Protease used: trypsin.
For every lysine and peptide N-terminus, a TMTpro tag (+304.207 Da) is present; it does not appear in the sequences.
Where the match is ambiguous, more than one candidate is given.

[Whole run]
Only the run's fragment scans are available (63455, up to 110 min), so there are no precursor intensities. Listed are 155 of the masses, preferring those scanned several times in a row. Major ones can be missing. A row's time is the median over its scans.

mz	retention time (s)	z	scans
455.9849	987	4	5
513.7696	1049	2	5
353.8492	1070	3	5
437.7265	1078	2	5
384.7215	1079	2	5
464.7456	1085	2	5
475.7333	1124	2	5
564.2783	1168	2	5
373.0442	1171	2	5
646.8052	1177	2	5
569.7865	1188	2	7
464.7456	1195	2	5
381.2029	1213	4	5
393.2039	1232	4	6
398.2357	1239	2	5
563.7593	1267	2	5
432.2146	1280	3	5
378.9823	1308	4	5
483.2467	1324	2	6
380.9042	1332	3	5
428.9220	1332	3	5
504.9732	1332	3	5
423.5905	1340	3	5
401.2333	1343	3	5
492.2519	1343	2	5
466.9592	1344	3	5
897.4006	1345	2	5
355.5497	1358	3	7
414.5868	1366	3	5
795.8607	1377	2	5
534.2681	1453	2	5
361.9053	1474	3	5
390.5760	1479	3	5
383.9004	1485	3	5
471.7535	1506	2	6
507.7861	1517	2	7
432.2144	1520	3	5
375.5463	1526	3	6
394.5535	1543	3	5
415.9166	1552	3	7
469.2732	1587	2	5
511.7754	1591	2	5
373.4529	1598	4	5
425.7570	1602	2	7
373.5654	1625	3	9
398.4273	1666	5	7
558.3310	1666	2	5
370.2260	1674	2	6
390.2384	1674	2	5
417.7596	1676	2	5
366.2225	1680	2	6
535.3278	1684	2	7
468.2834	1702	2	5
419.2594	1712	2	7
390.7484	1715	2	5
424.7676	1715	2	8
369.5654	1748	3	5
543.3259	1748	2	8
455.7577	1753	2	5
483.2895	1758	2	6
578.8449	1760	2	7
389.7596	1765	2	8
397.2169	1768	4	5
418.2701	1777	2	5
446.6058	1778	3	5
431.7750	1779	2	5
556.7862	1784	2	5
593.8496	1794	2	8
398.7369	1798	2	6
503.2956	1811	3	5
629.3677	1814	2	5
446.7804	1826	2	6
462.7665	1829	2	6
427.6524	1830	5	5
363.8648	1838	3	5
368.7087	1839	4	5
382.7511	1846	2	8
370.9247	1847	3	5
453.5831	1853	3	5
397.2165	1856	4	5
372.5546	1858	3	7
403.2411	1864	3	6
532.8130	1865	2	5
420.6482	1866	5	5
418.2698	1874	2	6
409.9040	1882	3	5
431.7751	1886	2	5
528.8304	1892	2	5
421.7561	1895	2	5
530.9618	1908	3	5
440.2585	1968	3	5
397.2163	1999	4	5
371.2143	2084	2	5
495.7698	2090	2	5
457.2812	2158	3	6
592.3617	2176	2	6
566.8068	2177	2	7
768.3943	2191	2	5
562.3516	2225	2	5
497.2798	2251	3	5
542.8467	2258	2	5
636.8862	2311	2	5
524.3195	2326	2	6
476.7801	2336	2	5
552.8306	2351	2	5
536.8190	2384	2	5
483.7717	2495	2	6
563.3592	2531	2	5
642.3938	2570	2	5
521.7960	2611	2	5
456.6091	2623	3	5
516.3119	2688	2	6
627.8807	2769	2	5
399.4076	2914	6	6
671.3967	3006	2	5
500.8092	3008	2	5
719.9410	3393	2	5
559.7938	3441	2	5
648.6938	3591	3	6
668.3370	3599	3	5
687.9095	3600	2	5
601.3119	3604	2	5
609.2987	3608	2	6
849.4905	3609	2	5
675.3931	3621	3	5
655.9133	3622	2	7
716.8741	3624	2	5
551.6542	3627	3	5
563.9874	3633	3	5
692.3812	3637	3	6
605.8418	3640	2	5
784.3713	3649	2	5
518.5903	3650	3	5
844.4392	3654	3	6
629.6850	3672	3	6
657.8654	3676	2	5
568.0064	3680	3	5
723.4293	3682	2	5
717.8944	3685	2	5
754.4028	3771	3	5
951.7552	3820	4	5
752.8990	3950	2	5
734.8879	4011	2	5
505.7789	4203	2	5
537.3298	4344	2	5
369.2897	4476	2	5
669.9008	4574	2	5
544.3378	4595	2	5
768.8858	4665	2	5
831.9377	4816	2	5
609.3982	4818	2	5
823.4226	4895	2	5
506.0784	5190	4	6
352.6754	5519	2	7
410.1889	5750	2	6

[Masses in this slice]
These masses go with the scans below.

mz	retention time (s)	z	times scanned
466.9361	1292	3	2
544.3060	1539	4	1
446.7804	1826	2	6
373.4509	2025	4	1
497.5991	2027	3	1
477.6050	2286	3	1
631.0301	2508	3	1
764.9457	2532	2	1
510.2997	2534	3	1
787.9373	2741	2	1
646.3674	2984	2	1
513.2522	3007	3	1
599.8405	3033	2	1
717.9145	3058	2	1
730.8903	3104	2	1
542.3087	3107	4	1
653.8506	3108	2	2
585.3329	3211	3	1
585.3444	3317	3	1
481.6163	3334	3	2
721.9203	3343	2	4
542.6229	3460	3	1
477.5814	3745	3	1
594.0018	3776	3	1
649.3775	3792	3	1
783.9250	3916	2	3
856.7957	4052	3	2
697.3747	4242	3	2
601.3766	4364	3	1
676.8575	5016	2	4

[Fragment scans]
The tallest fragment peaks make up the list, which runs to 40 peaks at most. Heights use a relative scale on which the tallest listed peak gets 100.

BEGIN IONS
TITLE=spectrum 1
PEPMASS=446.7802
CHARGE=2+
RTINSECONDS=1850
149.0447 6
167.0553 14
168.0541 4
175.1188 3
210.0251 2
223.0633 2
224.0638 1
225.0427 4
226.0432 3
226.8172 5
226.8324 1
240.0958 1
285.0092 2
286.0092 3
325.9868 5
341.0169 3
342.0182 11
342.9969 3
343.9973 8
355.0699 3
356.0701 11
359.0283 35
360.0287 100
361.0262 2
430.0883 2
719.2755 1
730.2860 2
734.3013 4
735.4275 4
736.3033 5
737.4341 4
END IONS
Assignments: nothing assigned
Best candidate: unassigned

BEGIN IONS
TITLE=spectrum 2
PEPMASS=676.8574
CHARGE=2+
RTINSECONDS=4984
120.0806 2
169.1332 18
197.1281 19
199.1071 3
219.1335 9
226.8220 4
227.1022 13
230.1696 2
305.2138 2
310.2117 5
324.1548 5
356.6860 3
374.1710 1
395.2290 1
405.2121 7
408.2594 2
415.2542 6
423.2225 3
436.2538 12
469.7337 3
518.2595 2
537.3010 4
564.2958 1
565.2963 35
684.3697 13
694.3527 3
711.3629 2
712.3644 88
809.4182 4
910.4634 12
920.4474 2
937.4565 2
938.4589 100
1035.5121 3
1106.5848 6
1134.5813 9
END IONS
Assignments: 120.08 is F immonium | 169.13 is PV-CO internal | 197.13 is PV internal | 199.11 is PE-CO internal | 219.13 is y2 | 227.10 is PE internal | 305.21 is tag ion | 310.21 is PVI internal | 324.15 is PEP internal | 374.17 is EFP internal | 408.26 is a1 | 415.25 is y4 | 423.22 is PEPV internal | 436.25 is b1 | 537.30 is a2 | 565.30 is b2 | 684.37 is a3 | 694.35 is b3-H2O | 712.36 is b3 | 809.42 is b4 | 910.46 is a5 | 920.45 is b5-H2O | 938.46 is b5 | 1035.51 is b6 | 1106.58 is a7 | 1134.58 is b7
Best candidate: MEFPEPVIS (secure, 99%)

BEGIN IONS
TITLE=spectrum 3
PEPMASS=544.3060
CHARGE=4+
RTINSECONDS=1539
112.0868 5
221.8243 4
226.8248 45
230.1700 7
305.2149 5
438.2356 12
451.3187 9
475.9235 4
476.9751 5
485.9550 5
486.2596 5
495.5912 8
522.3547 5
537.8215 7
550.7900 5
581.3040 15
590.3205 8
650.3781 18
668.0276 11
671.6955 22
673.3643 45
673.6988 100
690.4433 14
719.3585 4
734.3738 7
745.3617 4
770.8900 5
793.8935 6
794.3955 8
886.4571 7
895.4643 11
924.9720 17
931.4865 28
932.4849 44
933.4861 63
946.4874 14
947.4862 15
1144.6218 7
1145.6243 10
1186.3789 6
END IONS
Assignments: 112.09 is R-NH3 immonium | 305.21 is tag ion | 438.24 is b6++ | 451.32 is y1 | 485.96 is y10+++ | 495.59 is b11+++ | 522.35 is y2 | 537.82 is y7++ | 550.79 is b8++ | 590.32 is b4 | 650.38 is y9++ | 690.44 is y4 | 719.36 is b5 | 734.37 is b11-NH3++
Best candidate: GGGNERPQNNRPAAK (secure, 99%)

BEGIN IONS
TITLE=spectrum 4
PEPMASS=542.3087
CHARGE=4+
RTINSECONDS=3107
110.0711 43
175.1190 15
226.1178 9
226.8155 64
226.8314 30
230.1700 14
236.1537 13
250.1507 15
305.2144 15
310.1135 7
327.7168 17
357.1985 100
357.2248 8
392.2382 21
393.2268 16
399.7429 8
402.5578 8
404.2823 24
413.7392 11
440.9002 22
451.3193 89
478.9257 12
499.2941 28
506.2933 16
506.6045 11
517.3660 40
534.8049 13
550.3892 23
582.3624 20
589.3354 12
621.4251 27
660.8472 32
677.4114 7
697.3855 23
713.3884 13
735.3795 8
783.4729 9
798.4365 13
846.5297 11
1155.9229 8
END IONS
Assignments: 110.07 is H immonium | 226.12 is PQ internal | 305.21 is tag ion | 310.11 is DGH internal | 327.72 is b3++ | 392.24 is b4++ | 402.56 is b8+++ | 404.28 is b1 | 440.90 is b9+++ | 451.32 is y1 | 506.29 is b6++ | 517.37 is b2 | 534.80 is b7++ | 550.39 is y2 | 621.43 is y3 | 660.85 is b9++ | 783.47 is b4 | 846.53 is y5
Best candidate: VIHEIDGHDPQAVK (secure, 99%)

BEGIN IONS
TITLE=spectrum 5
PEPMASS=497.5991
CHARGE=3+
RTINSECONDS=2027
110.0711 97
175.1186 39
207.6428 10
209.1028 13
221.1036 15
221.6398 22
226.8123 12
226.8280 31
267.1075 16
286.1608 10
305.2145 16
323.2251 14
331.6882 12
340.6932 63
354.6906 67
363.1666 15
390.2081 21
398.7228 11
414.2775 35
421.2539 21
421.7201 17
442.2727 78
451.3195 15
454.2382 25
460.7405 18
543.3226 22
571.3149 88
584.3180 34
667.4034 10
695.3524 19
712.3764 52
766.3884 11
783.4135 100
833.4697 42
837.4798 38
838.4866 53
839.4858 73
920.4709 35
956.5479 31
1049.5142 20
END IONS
Assignments: 110.07 is H immonium | 175.12 is y1 | 209.10 is HA internal | 221.64 is b1++ | 267.11 is EH internal | 286.16 is b2++ | 305.21 is tag ion | 354.69 is b3++ | 363.17 is AQY internal | 390.21 is b4++ | 414.28 is a1 | 421.25 is y3 | 442.27 is b1 | 454.24 is b5++ | 460.74 is y7++ | 543.32 is a2 | 571.31 is b2 | 584.32 is y4 | 695.35 is y5-NH3 | 712.38 is y5 | 766.39 is y6-NH3 | 783.41 is y6 | 920.47 is y7 | 1049.51 is y8
Best candidate: HEHAQYFVR (secure, 99%)

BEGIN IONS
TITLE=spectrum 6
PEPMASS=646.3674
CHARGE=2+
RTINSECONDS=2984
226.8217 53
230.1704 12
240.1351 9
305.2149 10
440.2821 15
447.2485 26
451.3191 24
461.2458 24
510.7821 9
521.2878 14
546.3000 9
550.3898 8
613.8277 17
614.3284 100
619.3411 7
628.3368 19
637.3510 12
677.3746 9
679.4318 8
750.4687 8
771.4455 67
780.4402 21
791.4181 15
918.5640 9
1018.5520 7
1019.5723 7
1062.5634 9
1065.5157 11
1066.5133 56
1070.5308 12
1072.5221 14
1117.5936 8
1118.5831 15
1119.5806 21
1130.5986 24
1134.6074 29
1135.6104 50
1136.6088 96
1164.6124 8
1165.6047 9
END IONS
Assignments: 305.21 is tag ion | 521.29 is b2 | 637.35 is parent-H2O++ | 677.37 is b4 | 771.45 is y8 | 791.42 is b5 | 1018.55 is b8
Best candidate: TDGVNLGGVR (probable, 90%)

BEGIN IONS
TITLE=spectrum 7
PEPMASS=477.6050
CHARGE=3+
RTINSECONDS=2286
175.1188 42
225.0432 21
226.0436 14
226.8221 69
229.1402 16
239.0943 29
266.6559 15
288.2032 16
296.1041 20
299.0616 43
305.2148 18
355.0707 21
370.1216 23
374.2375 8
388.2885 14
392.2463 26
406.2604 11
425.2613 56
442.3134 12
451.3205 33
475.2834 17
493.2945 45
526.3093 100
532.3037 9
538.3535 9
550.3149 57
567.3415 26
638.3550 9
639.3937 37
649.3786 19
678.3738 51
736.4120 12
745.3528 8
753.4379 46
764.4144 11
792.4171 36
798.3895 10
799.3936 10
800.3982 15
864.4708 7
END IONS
Assignments: 175.12 is y1 | 288.20 is y2 | 305.21 is tag ion | 392.25 is b1 | 425.26 is y3 | 475.28 is b2-H2O | 493.29 is b2 | 526.31 is y4 | 532.30 is b3-H2O | 550.31 is b3 | 639.39 is y5 | 678.37 is b4 | 736.41 is y6-NH3 | 753.44 is y6 | 792.42 is b5 | 864.47 is y7-NH3
Best candidate: STGQNLTHLR (secure, 99%)

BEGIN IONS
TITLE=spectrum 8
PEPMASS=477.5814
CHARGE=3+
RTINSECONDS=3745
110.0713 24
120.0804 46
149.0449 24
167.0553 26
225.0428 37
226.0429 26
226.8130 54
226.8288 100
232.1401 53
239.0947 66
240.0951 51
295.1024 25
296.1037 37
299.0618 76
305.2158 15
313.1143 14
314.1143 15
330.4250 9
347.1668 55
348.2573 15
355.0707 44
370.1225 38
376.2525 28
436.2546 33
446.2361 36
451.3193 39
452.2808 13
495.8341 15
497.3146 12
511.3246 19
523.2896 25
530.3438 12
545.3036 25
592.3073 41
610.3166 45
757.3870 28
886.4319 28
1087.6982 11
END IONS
Assignments: 120.08 is F immonium | 232.14 is y2 | 305.22 is tag ion | 347.17 is y3 | 436.25 is b1 | 446.24 is y4 | 523.29 is b2 | 545.30 is y5 | 592.31 is b3-H2O | 610.32 is b3 | 757.39 is b4 | 886.43 is b5
Best candidate: MSSFEVVN[+0.9840]GR (secure, 99%)

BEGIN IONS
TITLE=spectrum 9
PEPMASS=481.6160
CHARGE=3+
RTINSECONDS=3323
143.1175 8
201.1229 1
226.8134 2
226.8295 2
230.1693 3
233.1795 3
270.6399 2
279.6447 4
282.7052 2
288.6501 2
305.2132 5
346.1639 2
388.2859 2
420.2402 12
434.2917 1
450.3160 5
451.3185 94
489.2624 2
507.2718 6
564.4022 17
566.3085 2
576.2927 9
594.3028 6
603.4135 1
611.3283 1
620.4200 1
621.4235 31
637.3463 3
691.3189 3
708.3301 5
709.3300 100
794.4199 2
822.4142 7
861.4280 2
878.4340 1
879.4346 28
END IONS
Assignments: 282.71 is y2++ | 305.21 is tag ion | 420.24 is b1 | 434.29 is y1-NH3 | 451.32 is y1 | 489.26 is b2-H2O | 507.27 is b2 | 564.40 is y2 | 566.31 is a3 | 576.29 is b3-H2O | 594.30 is b3 | 603.41 is y3-H2O | 621.42 is y3 | 691.32 is b4-H2O | 709.33 is b4 | 794.42 is a5 | 822.41 is b5 | 861.43 is b6-H2O | 879.43 is b6
Best candidate: DSSDLGLK (secure, 99%)

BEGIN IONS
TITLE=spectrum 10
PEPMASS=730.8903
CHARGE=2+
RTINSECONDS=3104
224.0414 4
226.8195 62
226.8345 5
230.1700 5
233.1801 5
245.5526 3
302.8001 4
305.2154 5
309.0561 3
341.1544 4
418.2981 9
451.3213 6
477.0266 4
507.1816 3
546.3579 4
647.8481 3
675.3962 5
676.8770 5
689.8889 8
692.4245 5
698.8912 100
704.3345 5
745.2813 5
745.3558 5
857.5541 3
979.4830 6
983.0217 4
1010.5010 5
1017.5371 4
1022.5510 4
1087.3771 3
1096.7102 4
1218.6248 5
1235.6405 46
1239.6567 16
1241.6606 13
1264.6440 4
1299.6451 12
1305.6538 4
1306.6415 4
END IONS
Assignments: 305.22 is tag ion | 418.30 is b1 | 546.36 is b2 | 675.40 is b3 | 698.89 is parent-CH4SO++ | 979.48 is y8-CH4SO | 1010.50 is b6
Best candidate: LQESM[+15.9949]TYIR (probable, 90%)

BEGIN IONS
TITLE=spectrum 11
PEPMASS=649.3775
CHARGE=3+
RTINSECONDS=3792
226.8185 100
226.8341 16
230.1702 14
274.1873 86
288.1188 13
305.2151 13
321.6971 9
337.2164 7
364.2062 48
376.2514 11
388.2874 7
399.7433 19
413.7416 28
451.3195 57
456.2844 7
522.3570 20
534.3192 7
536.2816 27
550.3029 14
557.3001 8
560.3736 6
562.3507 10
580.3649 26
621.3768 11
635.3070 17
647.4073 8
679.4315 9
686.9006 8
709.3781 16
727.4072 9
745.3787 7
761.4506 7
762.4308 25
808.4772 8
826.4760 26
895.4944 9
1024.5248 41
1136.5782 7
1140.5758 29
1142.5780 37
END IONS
Assignments: 305.22 is tag ion | 364.21 is b4++ | 413.74 is b5++ | 451.32 is y1 | 557.30 is b2 | 562.35 is y2-H2O | 580.36 is y2 | 679.43 is y3 | 686.90 is y10-NH3++ | 727.41 is b4 | 808.48 is y4 | 826.48 is b5
Best candidate: HDIGVIAQEVEK (secure, 99%)

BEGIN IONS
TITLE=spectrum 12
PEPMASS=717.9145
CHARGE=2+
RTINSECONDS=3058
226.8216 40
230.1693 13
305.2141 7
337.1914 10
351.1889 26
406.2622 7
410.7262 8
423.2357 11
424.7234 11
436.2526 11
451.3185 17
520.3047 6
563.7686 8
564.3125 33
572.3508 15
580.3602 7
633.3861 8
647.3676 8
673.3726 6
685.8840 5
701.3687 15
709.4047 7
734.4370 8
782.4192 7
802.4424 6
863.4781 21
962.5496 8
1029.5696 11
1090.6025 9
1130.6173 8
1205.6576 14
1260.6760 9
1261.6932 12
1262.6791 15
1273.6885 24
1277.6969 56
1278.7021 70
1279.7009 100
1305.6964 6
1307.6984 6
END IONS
Assignments: 305.21 is tag ion | 406.26 is b1 | 520.30 is b2 | 572.35 is y5 | 633.39 is b3 | 709.40 is parent-NH3++ | 734.44 is b4 | 802.44 is y7 | 863.48 is b5 | 962.55 is b6 | 1029.57 is y9 | 1090.60 is b7
Best candidate: TNLTEVQVAR (secure, 99%)

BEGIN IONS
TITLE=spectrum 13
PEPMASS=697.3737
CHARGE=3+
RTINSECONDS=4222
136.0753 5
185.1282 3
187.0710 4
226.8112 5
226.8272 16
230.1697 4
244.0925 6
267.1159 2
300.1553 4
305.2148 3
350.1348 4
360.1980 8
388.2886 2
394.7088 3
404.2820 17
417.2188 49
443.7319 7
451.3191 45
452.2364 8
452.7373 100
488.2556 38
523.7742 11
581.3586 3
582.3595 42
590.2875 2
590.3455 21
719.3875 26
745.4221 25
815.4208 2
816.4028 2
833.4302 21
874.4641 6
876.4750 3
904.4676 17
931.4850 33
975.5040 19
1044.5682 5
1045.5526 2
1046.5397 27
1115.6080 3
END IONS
Assignments: 136.08 is Y immonium | 185.13 is AL internal | 187.07 is GE internal | 244.09 is EN internal | 300.16 is LGE internal | 305.21 is tag ion | 350.13 is GEY internal | 404.28 is b1 | 451.32 is y1 | 582.36 is y2 | 590.35 is b3 | 719.39 is b4 | 745.42 is y3 | 816.40 is b5-NH3 | 833.43 is b5 | 874.46 is y4 | 876.48 is a6 | 904.47 is b6 | 931.49 is y5 | 975.50 is b7 | 1044.57 is y6 | 1045.55 is parent++ | 1046.54 is b8 | 1115.61 is y7
Best candidate: VGEENAAALGEYMK (secure, 99%)

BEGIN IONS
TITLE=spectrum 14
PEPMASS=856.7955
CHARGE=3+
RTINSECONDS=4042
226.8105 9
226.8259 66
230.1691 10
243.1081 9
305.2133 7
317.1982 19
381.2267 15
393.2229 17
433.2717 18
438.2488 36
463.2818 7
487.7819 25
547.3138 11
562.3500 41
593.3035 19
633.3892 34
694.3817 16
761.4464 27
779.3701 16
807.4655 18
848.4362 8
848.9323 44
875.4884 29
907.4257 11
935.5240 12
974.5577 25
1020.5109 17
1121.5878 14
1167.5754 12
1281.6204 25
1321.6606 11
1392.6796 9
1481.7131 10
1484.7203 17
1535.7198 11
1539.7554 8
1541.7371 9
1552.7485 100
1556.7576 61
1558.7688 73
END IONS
Assignments: 305.21 is tag ion | 463.28 is b2 | 562.35 is b3 | 633.39 is b4 | 761.45 is b5 | 875.49 is b6 | 974.56 is b7
Best candidate: ASVAQNVILNETKDDATGN (probable, 90%)

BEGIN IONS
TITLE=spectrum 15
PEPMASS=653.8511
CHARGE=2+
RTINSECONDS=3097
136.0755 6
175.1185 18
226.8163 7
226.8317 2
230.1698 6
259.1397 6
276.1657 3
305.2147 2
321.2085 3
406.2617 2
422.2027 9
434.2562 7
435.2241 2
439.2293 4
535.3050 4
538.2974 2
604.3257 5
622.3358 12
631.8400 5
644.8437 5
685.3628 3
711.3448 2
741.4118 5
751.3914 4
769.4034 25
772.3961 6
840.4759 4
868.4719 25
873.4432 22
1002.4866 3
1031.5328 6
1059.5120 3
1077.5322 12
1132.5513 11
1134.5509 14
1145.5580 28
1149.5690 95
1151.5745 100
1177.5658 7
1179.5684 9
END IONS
Assignments: 136.08 is Y immonium | 175.12 is y1 | 259.14 is y2-NH3 | 276.17 is y2 | 305.21 is tag ion | 406.26 is a1 | 422.20 is y3-NH3 | 434.26 is b1 | 435.22 is TSFV internal | 439.23 is y3 | 535.31 is b2 | 538.30 is y4 | 604.33 is b3-H2O | 622.34 is b3 | 644.84 is parent-H2O++ | 685.36 is y5 | 741.41 is a4 | 751.39 is b4-H2O | 769.40 is b4 | 772.40 is y6 | 840.48 is a5 | 868.47 is b5 | 873.44 is y7 | 1031.53 is b6
Best candidate: ETSFVYTR (secure, 99%)

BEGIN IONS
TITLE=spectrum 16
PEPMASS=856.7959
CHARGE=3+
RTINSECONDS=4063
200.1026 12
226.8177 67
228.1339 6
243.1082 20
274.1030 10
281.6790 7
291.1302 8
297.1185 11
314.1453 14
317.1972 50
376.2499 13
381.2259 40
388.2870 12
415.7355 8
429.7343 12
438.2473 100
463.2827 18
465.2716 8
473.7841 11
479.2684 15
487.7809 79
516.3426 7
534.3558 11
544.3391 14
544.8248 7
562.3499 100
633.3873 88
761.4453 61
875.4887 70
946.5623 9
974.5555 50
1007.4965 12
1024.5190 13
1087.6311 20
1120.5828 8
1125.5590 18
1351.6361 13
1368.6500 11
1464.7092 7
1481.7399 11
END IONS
The same precursor as scan 14 and at about the same time. The peaks in common include that scan's b2, b3, b4, b5, b6 and b7.
Assignments: 200.10 is AQ internal | 228.13 is LN internal | 243.11 is QN internal | 274.10 is y3-NH3 | 291.13 is y3 | 314.15 is AQN internal | 376.25 is b1 | 463.28 is b2 | 534.36 is a3 | 544.34 is b3-H2O | 562.35 is b3 | 633.39 is b4 | 761.45 is b5 | 875.49 is b6 | 946.56 is a7 | 974.56 is b7 | 1007.50 is y7-NH3 | 1024.52 is y7 | 1087.63 is b8 | 1125.56 is y8 | 1351.64 is y10-NH3 | 1368.65 is y10 | 1464.71 is y11-NH3 | 1481.74 is y11
Best candidate: ASVAQNVILNETKDDATGN (secure, 99%)

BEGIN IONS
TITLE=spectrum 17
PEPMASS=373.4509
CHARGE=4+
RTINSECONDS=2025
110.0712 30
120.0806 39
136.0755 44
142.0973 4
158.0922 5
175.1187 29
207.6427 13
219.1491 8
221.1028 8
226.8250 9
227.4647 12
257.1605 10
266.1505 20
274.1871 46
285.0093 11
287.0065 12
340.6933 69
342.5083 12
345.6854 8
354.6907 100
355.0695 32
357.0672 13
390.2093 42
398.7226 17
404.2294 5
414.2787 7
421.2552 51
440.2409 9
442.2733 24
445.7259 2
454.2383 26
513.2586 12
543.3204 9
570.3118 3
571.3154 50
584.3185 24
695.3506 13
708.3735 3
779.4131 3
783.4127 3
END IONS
The same neutral mass as scan 5, at another charge and at about the same time. Shared peaks include scan 5's b2, b3++, b4++, b5++, y1, y3, y4 and y6.
Assignments: 110.07 is H immonium | 120.08 is F immonium | 136.08 is Y immonium | 158.09 is y1-NH3 | 175.12 is y1 | 257.16 is y2-NH3 | 274.19 is y2 | 345.69 is b3-H2O++ | 354.69 is b3++ | 390.21 is b4++ | 404.23 is y3-NH3 | 414.28 is a1 | 421.26 is y3 | 442.27 is b1 | 445.73 is b5-NH3++ | 454.24 is b5++ | 543.32 is a2 | 571.32 is b2 | 584.32 is y4 | 695.35 is y5-NH3 | 708.37 is b3 | 779.41 is b4 | 783.41 is y6
Best candidate: HEHAQYFVR (secure, 99%)

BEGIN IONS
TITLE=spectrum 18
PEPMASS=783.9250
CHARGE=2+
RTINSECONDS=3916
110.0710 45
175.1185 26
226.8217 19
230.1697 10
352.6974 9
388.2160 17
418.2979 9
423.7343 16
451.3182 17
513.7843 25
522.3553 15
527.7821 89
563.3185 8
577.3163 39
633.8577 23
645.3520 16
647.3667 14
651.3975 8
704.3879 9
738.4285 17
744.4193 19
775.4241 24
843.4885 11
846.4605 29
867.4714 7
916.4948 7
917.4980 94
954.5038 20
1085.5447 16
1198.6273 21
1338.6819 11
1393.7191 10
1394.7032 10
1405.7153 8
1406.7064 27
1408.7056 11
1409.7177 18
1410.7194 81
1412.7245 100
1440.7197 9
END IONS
Assignments: nothing assigned
Best candidate: unknown
Part of the spectrum fits: INDGAAAHVLMSESEAK/3 at m/z 784.42, with 451.32 is y1 | 522.36 is y2 | 647.37 is b3 | 651.40 is y3 | 704.39 is b4 | 738.43 is y4 | 775.42 is b5 | 846.46 is b6 | 867.47 is y5 | 917.50 is b7 | 954.50 is y6 | 1085.54 is y7 | 1198.63 is y8

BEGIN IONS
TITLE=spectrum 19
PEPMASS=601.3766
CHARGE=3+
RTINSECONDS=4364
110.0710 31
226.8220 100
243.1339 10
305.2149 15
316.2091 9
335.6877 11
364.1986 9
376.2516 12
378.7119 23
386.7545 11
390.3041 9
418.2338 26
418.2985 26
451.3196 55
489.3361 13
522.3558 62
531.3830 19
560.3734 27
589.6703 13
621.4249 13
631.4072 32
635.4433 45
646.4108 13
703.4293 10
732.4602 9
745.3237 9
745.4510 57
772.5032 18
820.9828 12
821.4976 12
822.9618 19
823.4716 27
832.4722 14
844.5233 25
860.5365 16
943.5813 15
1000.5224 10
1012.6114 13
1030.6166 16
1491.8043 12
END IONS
Assignments: 110.07 is H immonium | 305.21 is tag ion | 376.25 is b1 | 386.75 is y4++ | 451.32 is y1 | 489.34 is b2 | 522.36 is y2 | 560.37 is b3 | 631.41 is b4 | 635.44 is y3 | 745.45 is b5 | 772.50 is y4 | 844.52 is b6 | 943.58 is b7 | 1012.61 is b8-H2O | 1030.62 is b8
Best candidate: ALAANVVSHLAK (secure, 99%)

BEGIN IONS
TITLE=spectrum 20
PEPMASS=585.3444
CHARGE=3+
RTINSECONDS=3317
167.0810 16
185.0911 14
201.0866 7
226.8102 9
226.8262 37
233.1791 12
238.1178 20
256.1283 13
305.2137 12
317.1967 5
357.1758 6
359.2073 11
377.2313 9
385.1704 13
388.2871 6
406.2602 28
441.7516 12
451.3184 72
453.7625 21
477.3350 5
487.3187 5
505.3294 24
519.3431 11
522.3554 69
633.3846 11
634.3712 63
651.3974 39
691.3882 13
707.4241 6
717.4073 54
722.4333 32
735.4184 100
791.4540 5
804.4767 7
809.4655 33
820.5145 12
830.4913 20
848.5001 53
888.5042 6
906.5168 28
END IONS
Assignments: 167.08 is PS-H2O internal | 185.09 is PS internal | 201.09 is AE internal | 238.12 is PSA-H2O internal | 256.13 is PSA internal | 305.21 is tag ion | 317.20 is y3-H2O++ | 385.17 is PSAE internal | 406.26 is b1 | 451.32 is y1 | 453.76 is y6++ | 477.34 is a2 | 487.32 is b2-H2O | 505.33 is b2 | 522.36 is y2 | 633.38 is y3-H2O | 634.37 is b3 | 651.40 is y3 | 707.42 is a4 | 717.41 is b4-H2O | 722.43 is y4 | 735.42 is b4 | 791.45 is y5-H2O | 809.47 is y5 | 830.49 is b5-H2O | 848.50 is b5 | 888.50 is y6-H2O | 906.52 is y6
Best candidate: TVETLPSAEAK (secure, 99%)

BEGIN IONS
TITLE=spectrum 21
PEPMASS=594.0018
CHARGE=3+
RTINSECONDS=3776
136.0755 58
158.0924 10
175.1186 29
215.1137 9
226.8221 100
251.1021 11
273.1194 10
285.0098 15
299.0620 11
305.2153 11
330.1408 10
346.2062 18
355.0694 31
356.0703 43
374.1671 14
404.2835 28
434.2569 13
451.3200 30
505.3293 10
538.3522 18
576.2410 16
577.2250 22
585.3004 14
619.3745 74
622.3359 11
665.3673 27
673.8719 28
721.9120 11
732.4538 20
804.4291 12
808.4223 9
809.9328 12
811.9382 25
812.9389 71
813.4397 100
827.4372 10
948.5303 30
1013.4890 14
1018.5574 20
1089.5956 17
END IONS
Assignments: 136.08 is Y immonium | 158.09 is y1-NH3 | 175.12 is y1 | 305.22 is tag ion | 346.21 is b3++ | 434.26 is b1 | 665.37 is b9++ | 673.87 is y11++ | 721.91 is b10++ | 808.42 is y6 | 1018.56 is y8 | 1089.60 is y9
Best candidate: ETRAPLVEELYR (secure, 99%)

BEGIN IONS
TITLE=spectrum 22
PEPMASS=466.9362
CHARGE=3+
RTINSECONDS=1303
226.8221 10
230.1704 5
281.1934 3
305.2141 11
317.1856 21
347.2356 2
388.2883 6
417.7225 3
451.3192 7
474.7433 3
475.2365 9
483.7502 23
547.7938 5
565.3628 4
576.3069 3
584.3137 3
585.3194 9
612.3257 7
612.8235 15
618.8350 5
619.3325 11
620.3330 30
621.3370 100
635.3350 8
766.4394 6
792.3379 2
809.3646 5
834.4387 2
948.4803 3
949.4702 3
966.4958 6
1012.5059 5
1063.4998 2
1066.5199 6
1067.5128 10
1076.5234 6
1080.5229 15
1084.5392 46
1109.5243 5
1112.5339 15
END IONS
Assignments: nothing assigned
Best candidate: not identified

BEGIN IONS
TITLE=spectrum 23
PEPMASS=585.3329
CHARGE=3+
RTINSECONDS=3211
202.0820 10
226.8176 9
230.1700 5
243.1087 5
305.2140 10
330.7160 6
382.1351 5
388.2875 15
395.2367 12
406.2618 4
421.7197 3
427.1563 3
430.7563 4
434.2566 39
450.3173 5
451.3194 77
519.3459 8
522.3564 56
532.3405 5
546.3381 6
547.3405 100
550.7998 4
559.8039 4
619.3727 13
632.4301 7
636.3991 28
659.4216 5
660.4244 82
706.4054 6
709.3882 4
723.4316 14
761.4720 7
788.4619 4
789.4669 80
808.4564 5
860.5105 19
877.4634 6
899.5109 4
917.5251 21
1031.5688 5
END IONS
Assignments: 202.08 is NS internal | 243.11 is AGN internal | 305.21 is tag ion | 406.26 is a1 | 434.26 is b1 | 451.32 is y1 | 519.35 is a2 | 522.36 is y2 | 547.34 is b2 | 619.37 is y3-NH3 | 632.43 is a3 | 636.40 is y3 | 660.42 is b3 | 706.41 is y4-NH3 | 723.43 is y4 | 761.47 is a4 | 789.47 is b4 | 860.51 is b5 | 877.46 is y6-NH3 | 899.51 is b6-H2O | 917.53 is b6 | 1031.57 is b7
Best candidate: ELIEAGNSNAK (secure, 99%)

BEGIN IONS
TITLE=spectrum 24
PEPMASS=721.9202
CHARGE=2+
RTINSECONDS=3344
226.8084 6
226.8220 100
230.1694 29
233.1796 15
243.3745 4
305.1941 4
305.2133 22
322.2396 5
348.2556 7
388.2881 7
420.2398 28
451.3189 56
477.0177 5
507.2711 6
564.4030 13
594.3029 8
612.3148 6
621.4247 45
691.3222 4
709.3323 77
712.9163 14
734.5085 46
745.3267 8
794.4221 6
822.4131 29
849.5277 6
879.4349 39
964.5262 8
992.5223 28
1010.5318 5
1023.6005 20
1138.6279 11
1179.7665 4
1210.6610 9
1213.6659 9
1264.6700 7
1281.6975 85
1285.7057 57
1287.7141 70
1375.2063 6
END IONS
The same neutral mass as scan 9, in a different charge state and at about the same time. Recurring here: that scan's b2, b3, b4, b5, b6, y1, y2 and y3.
Assignments: 305.21 is tag ion | 420.24 is b1 | 451.32 is y1 | 507.27 is b2 | 564.40 is y2 | 594.30 is b3 | 621.42 is y3 | 691.32 is b4-H2O | 709.33 is b4 | 712.92 is parent-H2O++ | 734.51 is y4 | 794.42 is a5 | 822.41 is b5 | 849.53 is y5 | 879.43 is b6 | 964.53 is a7 | 992.52 is b7 | 1023.60 is y7
Best candidate: DSSDLGLK (secure, 99%)

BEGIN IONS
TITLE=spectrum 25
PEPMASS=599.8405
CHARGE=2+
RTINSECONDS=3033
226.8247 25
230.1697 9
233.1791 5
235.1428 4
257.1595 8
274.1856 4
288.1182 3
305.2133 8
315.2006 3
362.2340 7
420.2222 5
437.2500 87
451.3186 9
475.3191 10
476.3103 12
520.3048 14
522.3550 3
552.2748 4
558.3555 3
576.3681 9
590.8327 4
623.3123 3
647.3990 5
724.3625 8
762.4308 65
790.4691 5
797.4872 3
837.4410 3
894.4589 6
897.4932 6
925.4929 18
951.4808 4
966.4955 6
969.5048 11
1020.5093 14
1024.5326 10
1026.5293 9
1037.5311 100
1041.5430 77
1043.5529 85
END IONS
Assignments: 257.16 is y2-NH3 | 274.19 is y2 | 288.12 is TAD internal | 305.21 is tag ion | 362.23 is b1 | 420.22 is y3-NH3 | 437.25 is y3 | 475.32 is b2 | 552.27 is y4 | 558.36 is b3-H2O | 576.37 is b3 | 590.83 is parent-H2O++ | 623.31 is y5 | 647.40 is b4 | 724.36 is y6 | 762.43 is b5 | 837.44 is y7 | 897.49 is a6 | 925.49 is b6
Best candidate: GITADYVR (secure, 99%)

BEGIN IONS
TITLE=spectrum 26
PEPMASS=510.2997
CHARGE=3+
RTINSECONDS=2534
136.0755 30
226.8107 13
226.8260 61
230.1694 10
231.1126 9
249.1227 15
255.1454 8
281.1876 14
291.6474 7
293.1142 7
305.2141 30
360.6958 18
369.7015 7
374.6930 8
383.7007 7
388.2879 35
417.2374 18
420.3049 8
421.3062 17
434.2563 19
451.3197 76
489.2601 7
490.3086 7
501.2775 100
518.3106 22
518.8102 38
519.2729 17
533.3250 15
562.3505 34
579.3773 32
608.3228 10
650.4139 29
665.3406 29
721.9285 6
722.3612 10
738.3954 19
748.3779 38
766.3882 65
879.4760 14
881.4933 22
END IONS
Assignments: 305.21 is tag ion | 434.26 is b1 | 451.32 is y1 | 562.35 is y2-NH3 | 579.38 is y2 | 608.32 is b3 | 650.41 is y3 | 665.34 is b4 | 738.40 is a5 | 748.38 is b5-H2O | 766.39 is b5 | 879.48 is b6
Best candidate: ESSGTLAQK (secure, 99%)

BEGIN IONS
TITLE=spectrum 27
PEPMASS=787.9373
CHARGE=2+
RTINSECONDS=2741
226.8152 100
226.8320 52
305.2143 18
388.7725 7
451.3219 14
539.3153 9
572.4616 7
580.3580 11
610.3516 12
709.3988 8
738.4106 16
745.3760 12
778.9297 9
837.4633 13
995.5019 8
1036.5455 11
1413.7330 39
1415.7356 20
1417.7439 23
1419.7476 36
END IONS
Assignments: 305.21 is tag ion | 451.32 is y1 | 539.32 is b2 | 580.36 is y2 | 610.35 is b3 | 709.40 is y3 | 738.41 is b4 | 778.93 is parent-H2O++ | 837.46 is y4 | 995.50 is b6 | 1036.55 is y6
Best candidate: SFAQQEEK (secure, 99%)

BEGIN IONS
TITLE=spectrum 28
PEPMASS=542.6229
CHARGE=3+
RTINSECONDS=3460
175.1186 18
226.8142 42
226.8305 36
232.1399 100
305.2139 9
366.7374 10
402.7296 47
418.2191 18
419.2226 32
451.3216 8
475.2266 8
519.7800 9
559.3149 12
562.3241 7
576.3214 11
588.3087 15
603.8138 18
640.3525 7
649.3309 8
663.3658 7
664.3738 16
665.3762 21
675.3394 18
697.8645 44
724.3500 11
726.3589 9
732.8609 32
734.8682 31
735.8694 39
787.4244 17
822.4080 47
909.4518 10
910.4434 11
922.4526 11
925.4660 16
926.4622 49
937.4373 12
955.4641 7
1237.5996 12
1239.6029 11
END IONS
Assignments: 175.12 is y1 | 232.14 is y2 | 305.21 is tag ion | 402.73 is b4++ | 475.23 is y4 | 519.78 is b6++ | 559.31 is b2-NH3 | 576.32 is b7++ | 588.31 is y5 | 603.81 is y10++ | 640.35 is b8++ | 675.34 is y6 | 697.86 is b9++ | 787.42 is b4-NH3 | 822.41 is y7 | 937.44 is y8
Best candidate: DRLDFSLQDGR (secure, 99%)

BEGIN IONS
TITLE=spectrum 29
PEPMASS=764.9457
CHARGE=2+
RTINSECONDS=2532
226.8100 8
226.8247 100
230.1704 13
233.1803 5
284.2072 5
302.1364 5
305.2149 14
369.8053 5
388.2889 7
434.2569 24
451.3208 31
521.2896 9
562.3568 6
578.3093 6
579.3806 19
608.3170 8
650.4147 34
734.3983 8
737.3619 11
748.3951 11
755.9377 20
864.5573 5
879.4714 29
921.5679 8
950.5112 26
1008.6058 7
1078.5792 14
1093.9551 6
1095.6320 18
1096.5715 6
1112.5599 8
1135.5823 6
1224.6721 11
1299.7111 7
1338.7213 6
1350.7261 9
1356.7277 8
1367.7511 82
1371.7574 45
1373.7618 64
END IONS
The same neutral mass as scan 26, at another charge and at about the same time. Recurring here: scan 26's b1, b3, b6, y1, y2 and y3.
Assignments: 305.21 is tag ion | 434.26 is b1 | 451.32 is y1 | 521.29 is b2 | 562.36 is y2-NH3 | 579.38 is y2 | 608.32 is b3 | 650.41 is y3 | 755.94 is parent-H2O++ | 864.56 is y5 | 879.47 is b6 | 921.57 is y6 | 950.51 is b7 | 1008.61 is y7 | 1078.58 is b8 | 1095.63 is y8
Best candidate: ESSGTLAQK (secure, 99%)

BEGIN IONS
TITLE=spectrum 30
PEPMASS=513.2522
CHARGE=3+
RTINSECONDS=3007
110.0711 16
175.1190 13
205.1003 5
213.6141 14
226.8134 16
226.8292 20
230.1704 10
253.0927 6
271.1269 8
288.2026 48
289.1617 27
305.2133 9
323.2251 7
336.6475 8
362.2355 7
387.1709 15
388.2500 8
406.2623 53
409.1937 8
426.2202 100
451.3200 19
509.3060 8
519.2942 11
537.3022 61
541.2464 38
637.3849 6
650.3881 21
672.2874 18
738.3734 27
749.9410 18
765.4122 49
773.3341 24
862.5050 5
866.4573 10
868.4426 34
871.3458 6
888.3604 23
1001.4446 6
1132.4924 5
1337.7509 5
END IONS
Assignments: 110.07 is H immonium | 175.12 is y1 | 205.10 is y4-NH3++ | 213.61 is y4++ | 253.09 is N[+0.9840]H internal | 271.13 is y5++ | 289.16 is y3 | 305.21 is tag ion | 336.65 is y6++ | 387.17 is y7++ | 406.26 is b1 | 409.19 is y4-NH3 | 426.22 is y4 | 509.31 is a2 | 519.29 is b2-H2O | 537.30 is b2 | 541.25 is y5 | 650.39 is b3 | 672.29 is y6 | 765.41 is b4 | 773.33 is y7 | 866.46 is b5 | 888.36 is y8 | 1001.44 is y9 | 1132.49 is y10
Best candidate: TMLDTMN[+0.9840]HGGR (secure, 99%)

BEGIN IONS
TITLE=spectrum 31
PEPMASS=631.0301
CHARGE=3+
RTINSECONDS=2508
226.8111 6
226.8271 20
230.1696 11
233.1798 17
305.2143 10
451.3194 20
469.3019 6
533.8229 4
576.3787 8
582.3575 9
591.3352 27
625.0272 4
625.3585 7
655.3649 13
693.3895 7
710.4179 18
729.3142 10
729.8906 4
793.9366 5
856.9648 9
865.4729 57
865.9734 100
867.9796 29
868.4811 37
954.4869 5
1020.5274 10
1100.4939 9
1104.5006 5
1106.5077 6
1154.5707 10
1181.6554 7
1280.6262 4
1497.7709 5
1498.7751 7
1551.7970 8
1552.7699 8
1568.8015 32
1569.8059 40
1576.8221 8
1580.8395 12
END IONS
Assignments: 305.21 is tag ion | 451.32 is y1 | 469.30 is b3++ | 533.82 is b4++ | 582.36 is y2 | 591.34 is b5++ | 625.03 is parent-H2O+++ | 625.36 is parent-NH3+++ | 655.36 is b6++ | 693.39 is y3-NH3 | 710.42 is y3 | 954.49 is y5 | 1154.57 is y7 | 1181.66 is b5
Best candidate: KAEEDQMK (secure, 99%)

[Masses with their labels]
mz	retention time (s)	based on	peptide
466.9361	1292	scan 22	unassigned
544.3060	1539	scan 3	GGGNERPQNNRPAAK
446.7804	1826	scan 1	unassigned
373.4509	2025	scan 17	HEHAQYFVR
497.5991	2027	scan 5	HEHAQYFVR
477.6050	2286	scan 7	STGQNLTHLR
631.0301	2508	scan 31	KAEEDQMK
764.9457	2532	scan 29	ESSGTLAQK
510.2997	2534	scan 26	ESSGTLAQK
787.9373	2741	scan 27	SFAQQEEK
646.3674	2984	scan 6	TDGVNLGGVR
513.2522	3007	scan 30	TMLDTMN[+0.9840]HGGR
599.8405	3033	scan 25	GITADYVR
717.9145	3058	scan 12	TNLTEVQVAR
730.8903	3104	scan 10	LQESM[+15.9949]TYIR
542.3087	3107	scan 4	VIHEIDGHDPQAVK
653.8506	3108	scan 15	ETSFVYTR
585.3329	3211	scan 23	ELIEAGNSNAK
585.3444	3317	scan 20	TVETLPSAEAK
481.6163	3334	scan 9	DSSDLGLK
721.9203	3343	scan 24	DSSDLGLK
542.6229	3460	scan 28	DRLDFSLQDGR
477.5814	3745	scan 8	MSSFEVVN[+0.9840]GR
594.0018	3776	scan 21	ETRAPLVEELYR
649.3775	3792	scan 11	HDIGVIAQEVEK
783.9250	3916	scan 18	unassigned
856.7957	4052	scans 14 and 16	ASVAQNVILNETKDDATGN
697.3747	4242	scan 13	VGEENAAALGEYMK
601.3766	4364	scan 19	ALAANVVSHLAK
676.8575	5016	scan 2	MEFPEPVIS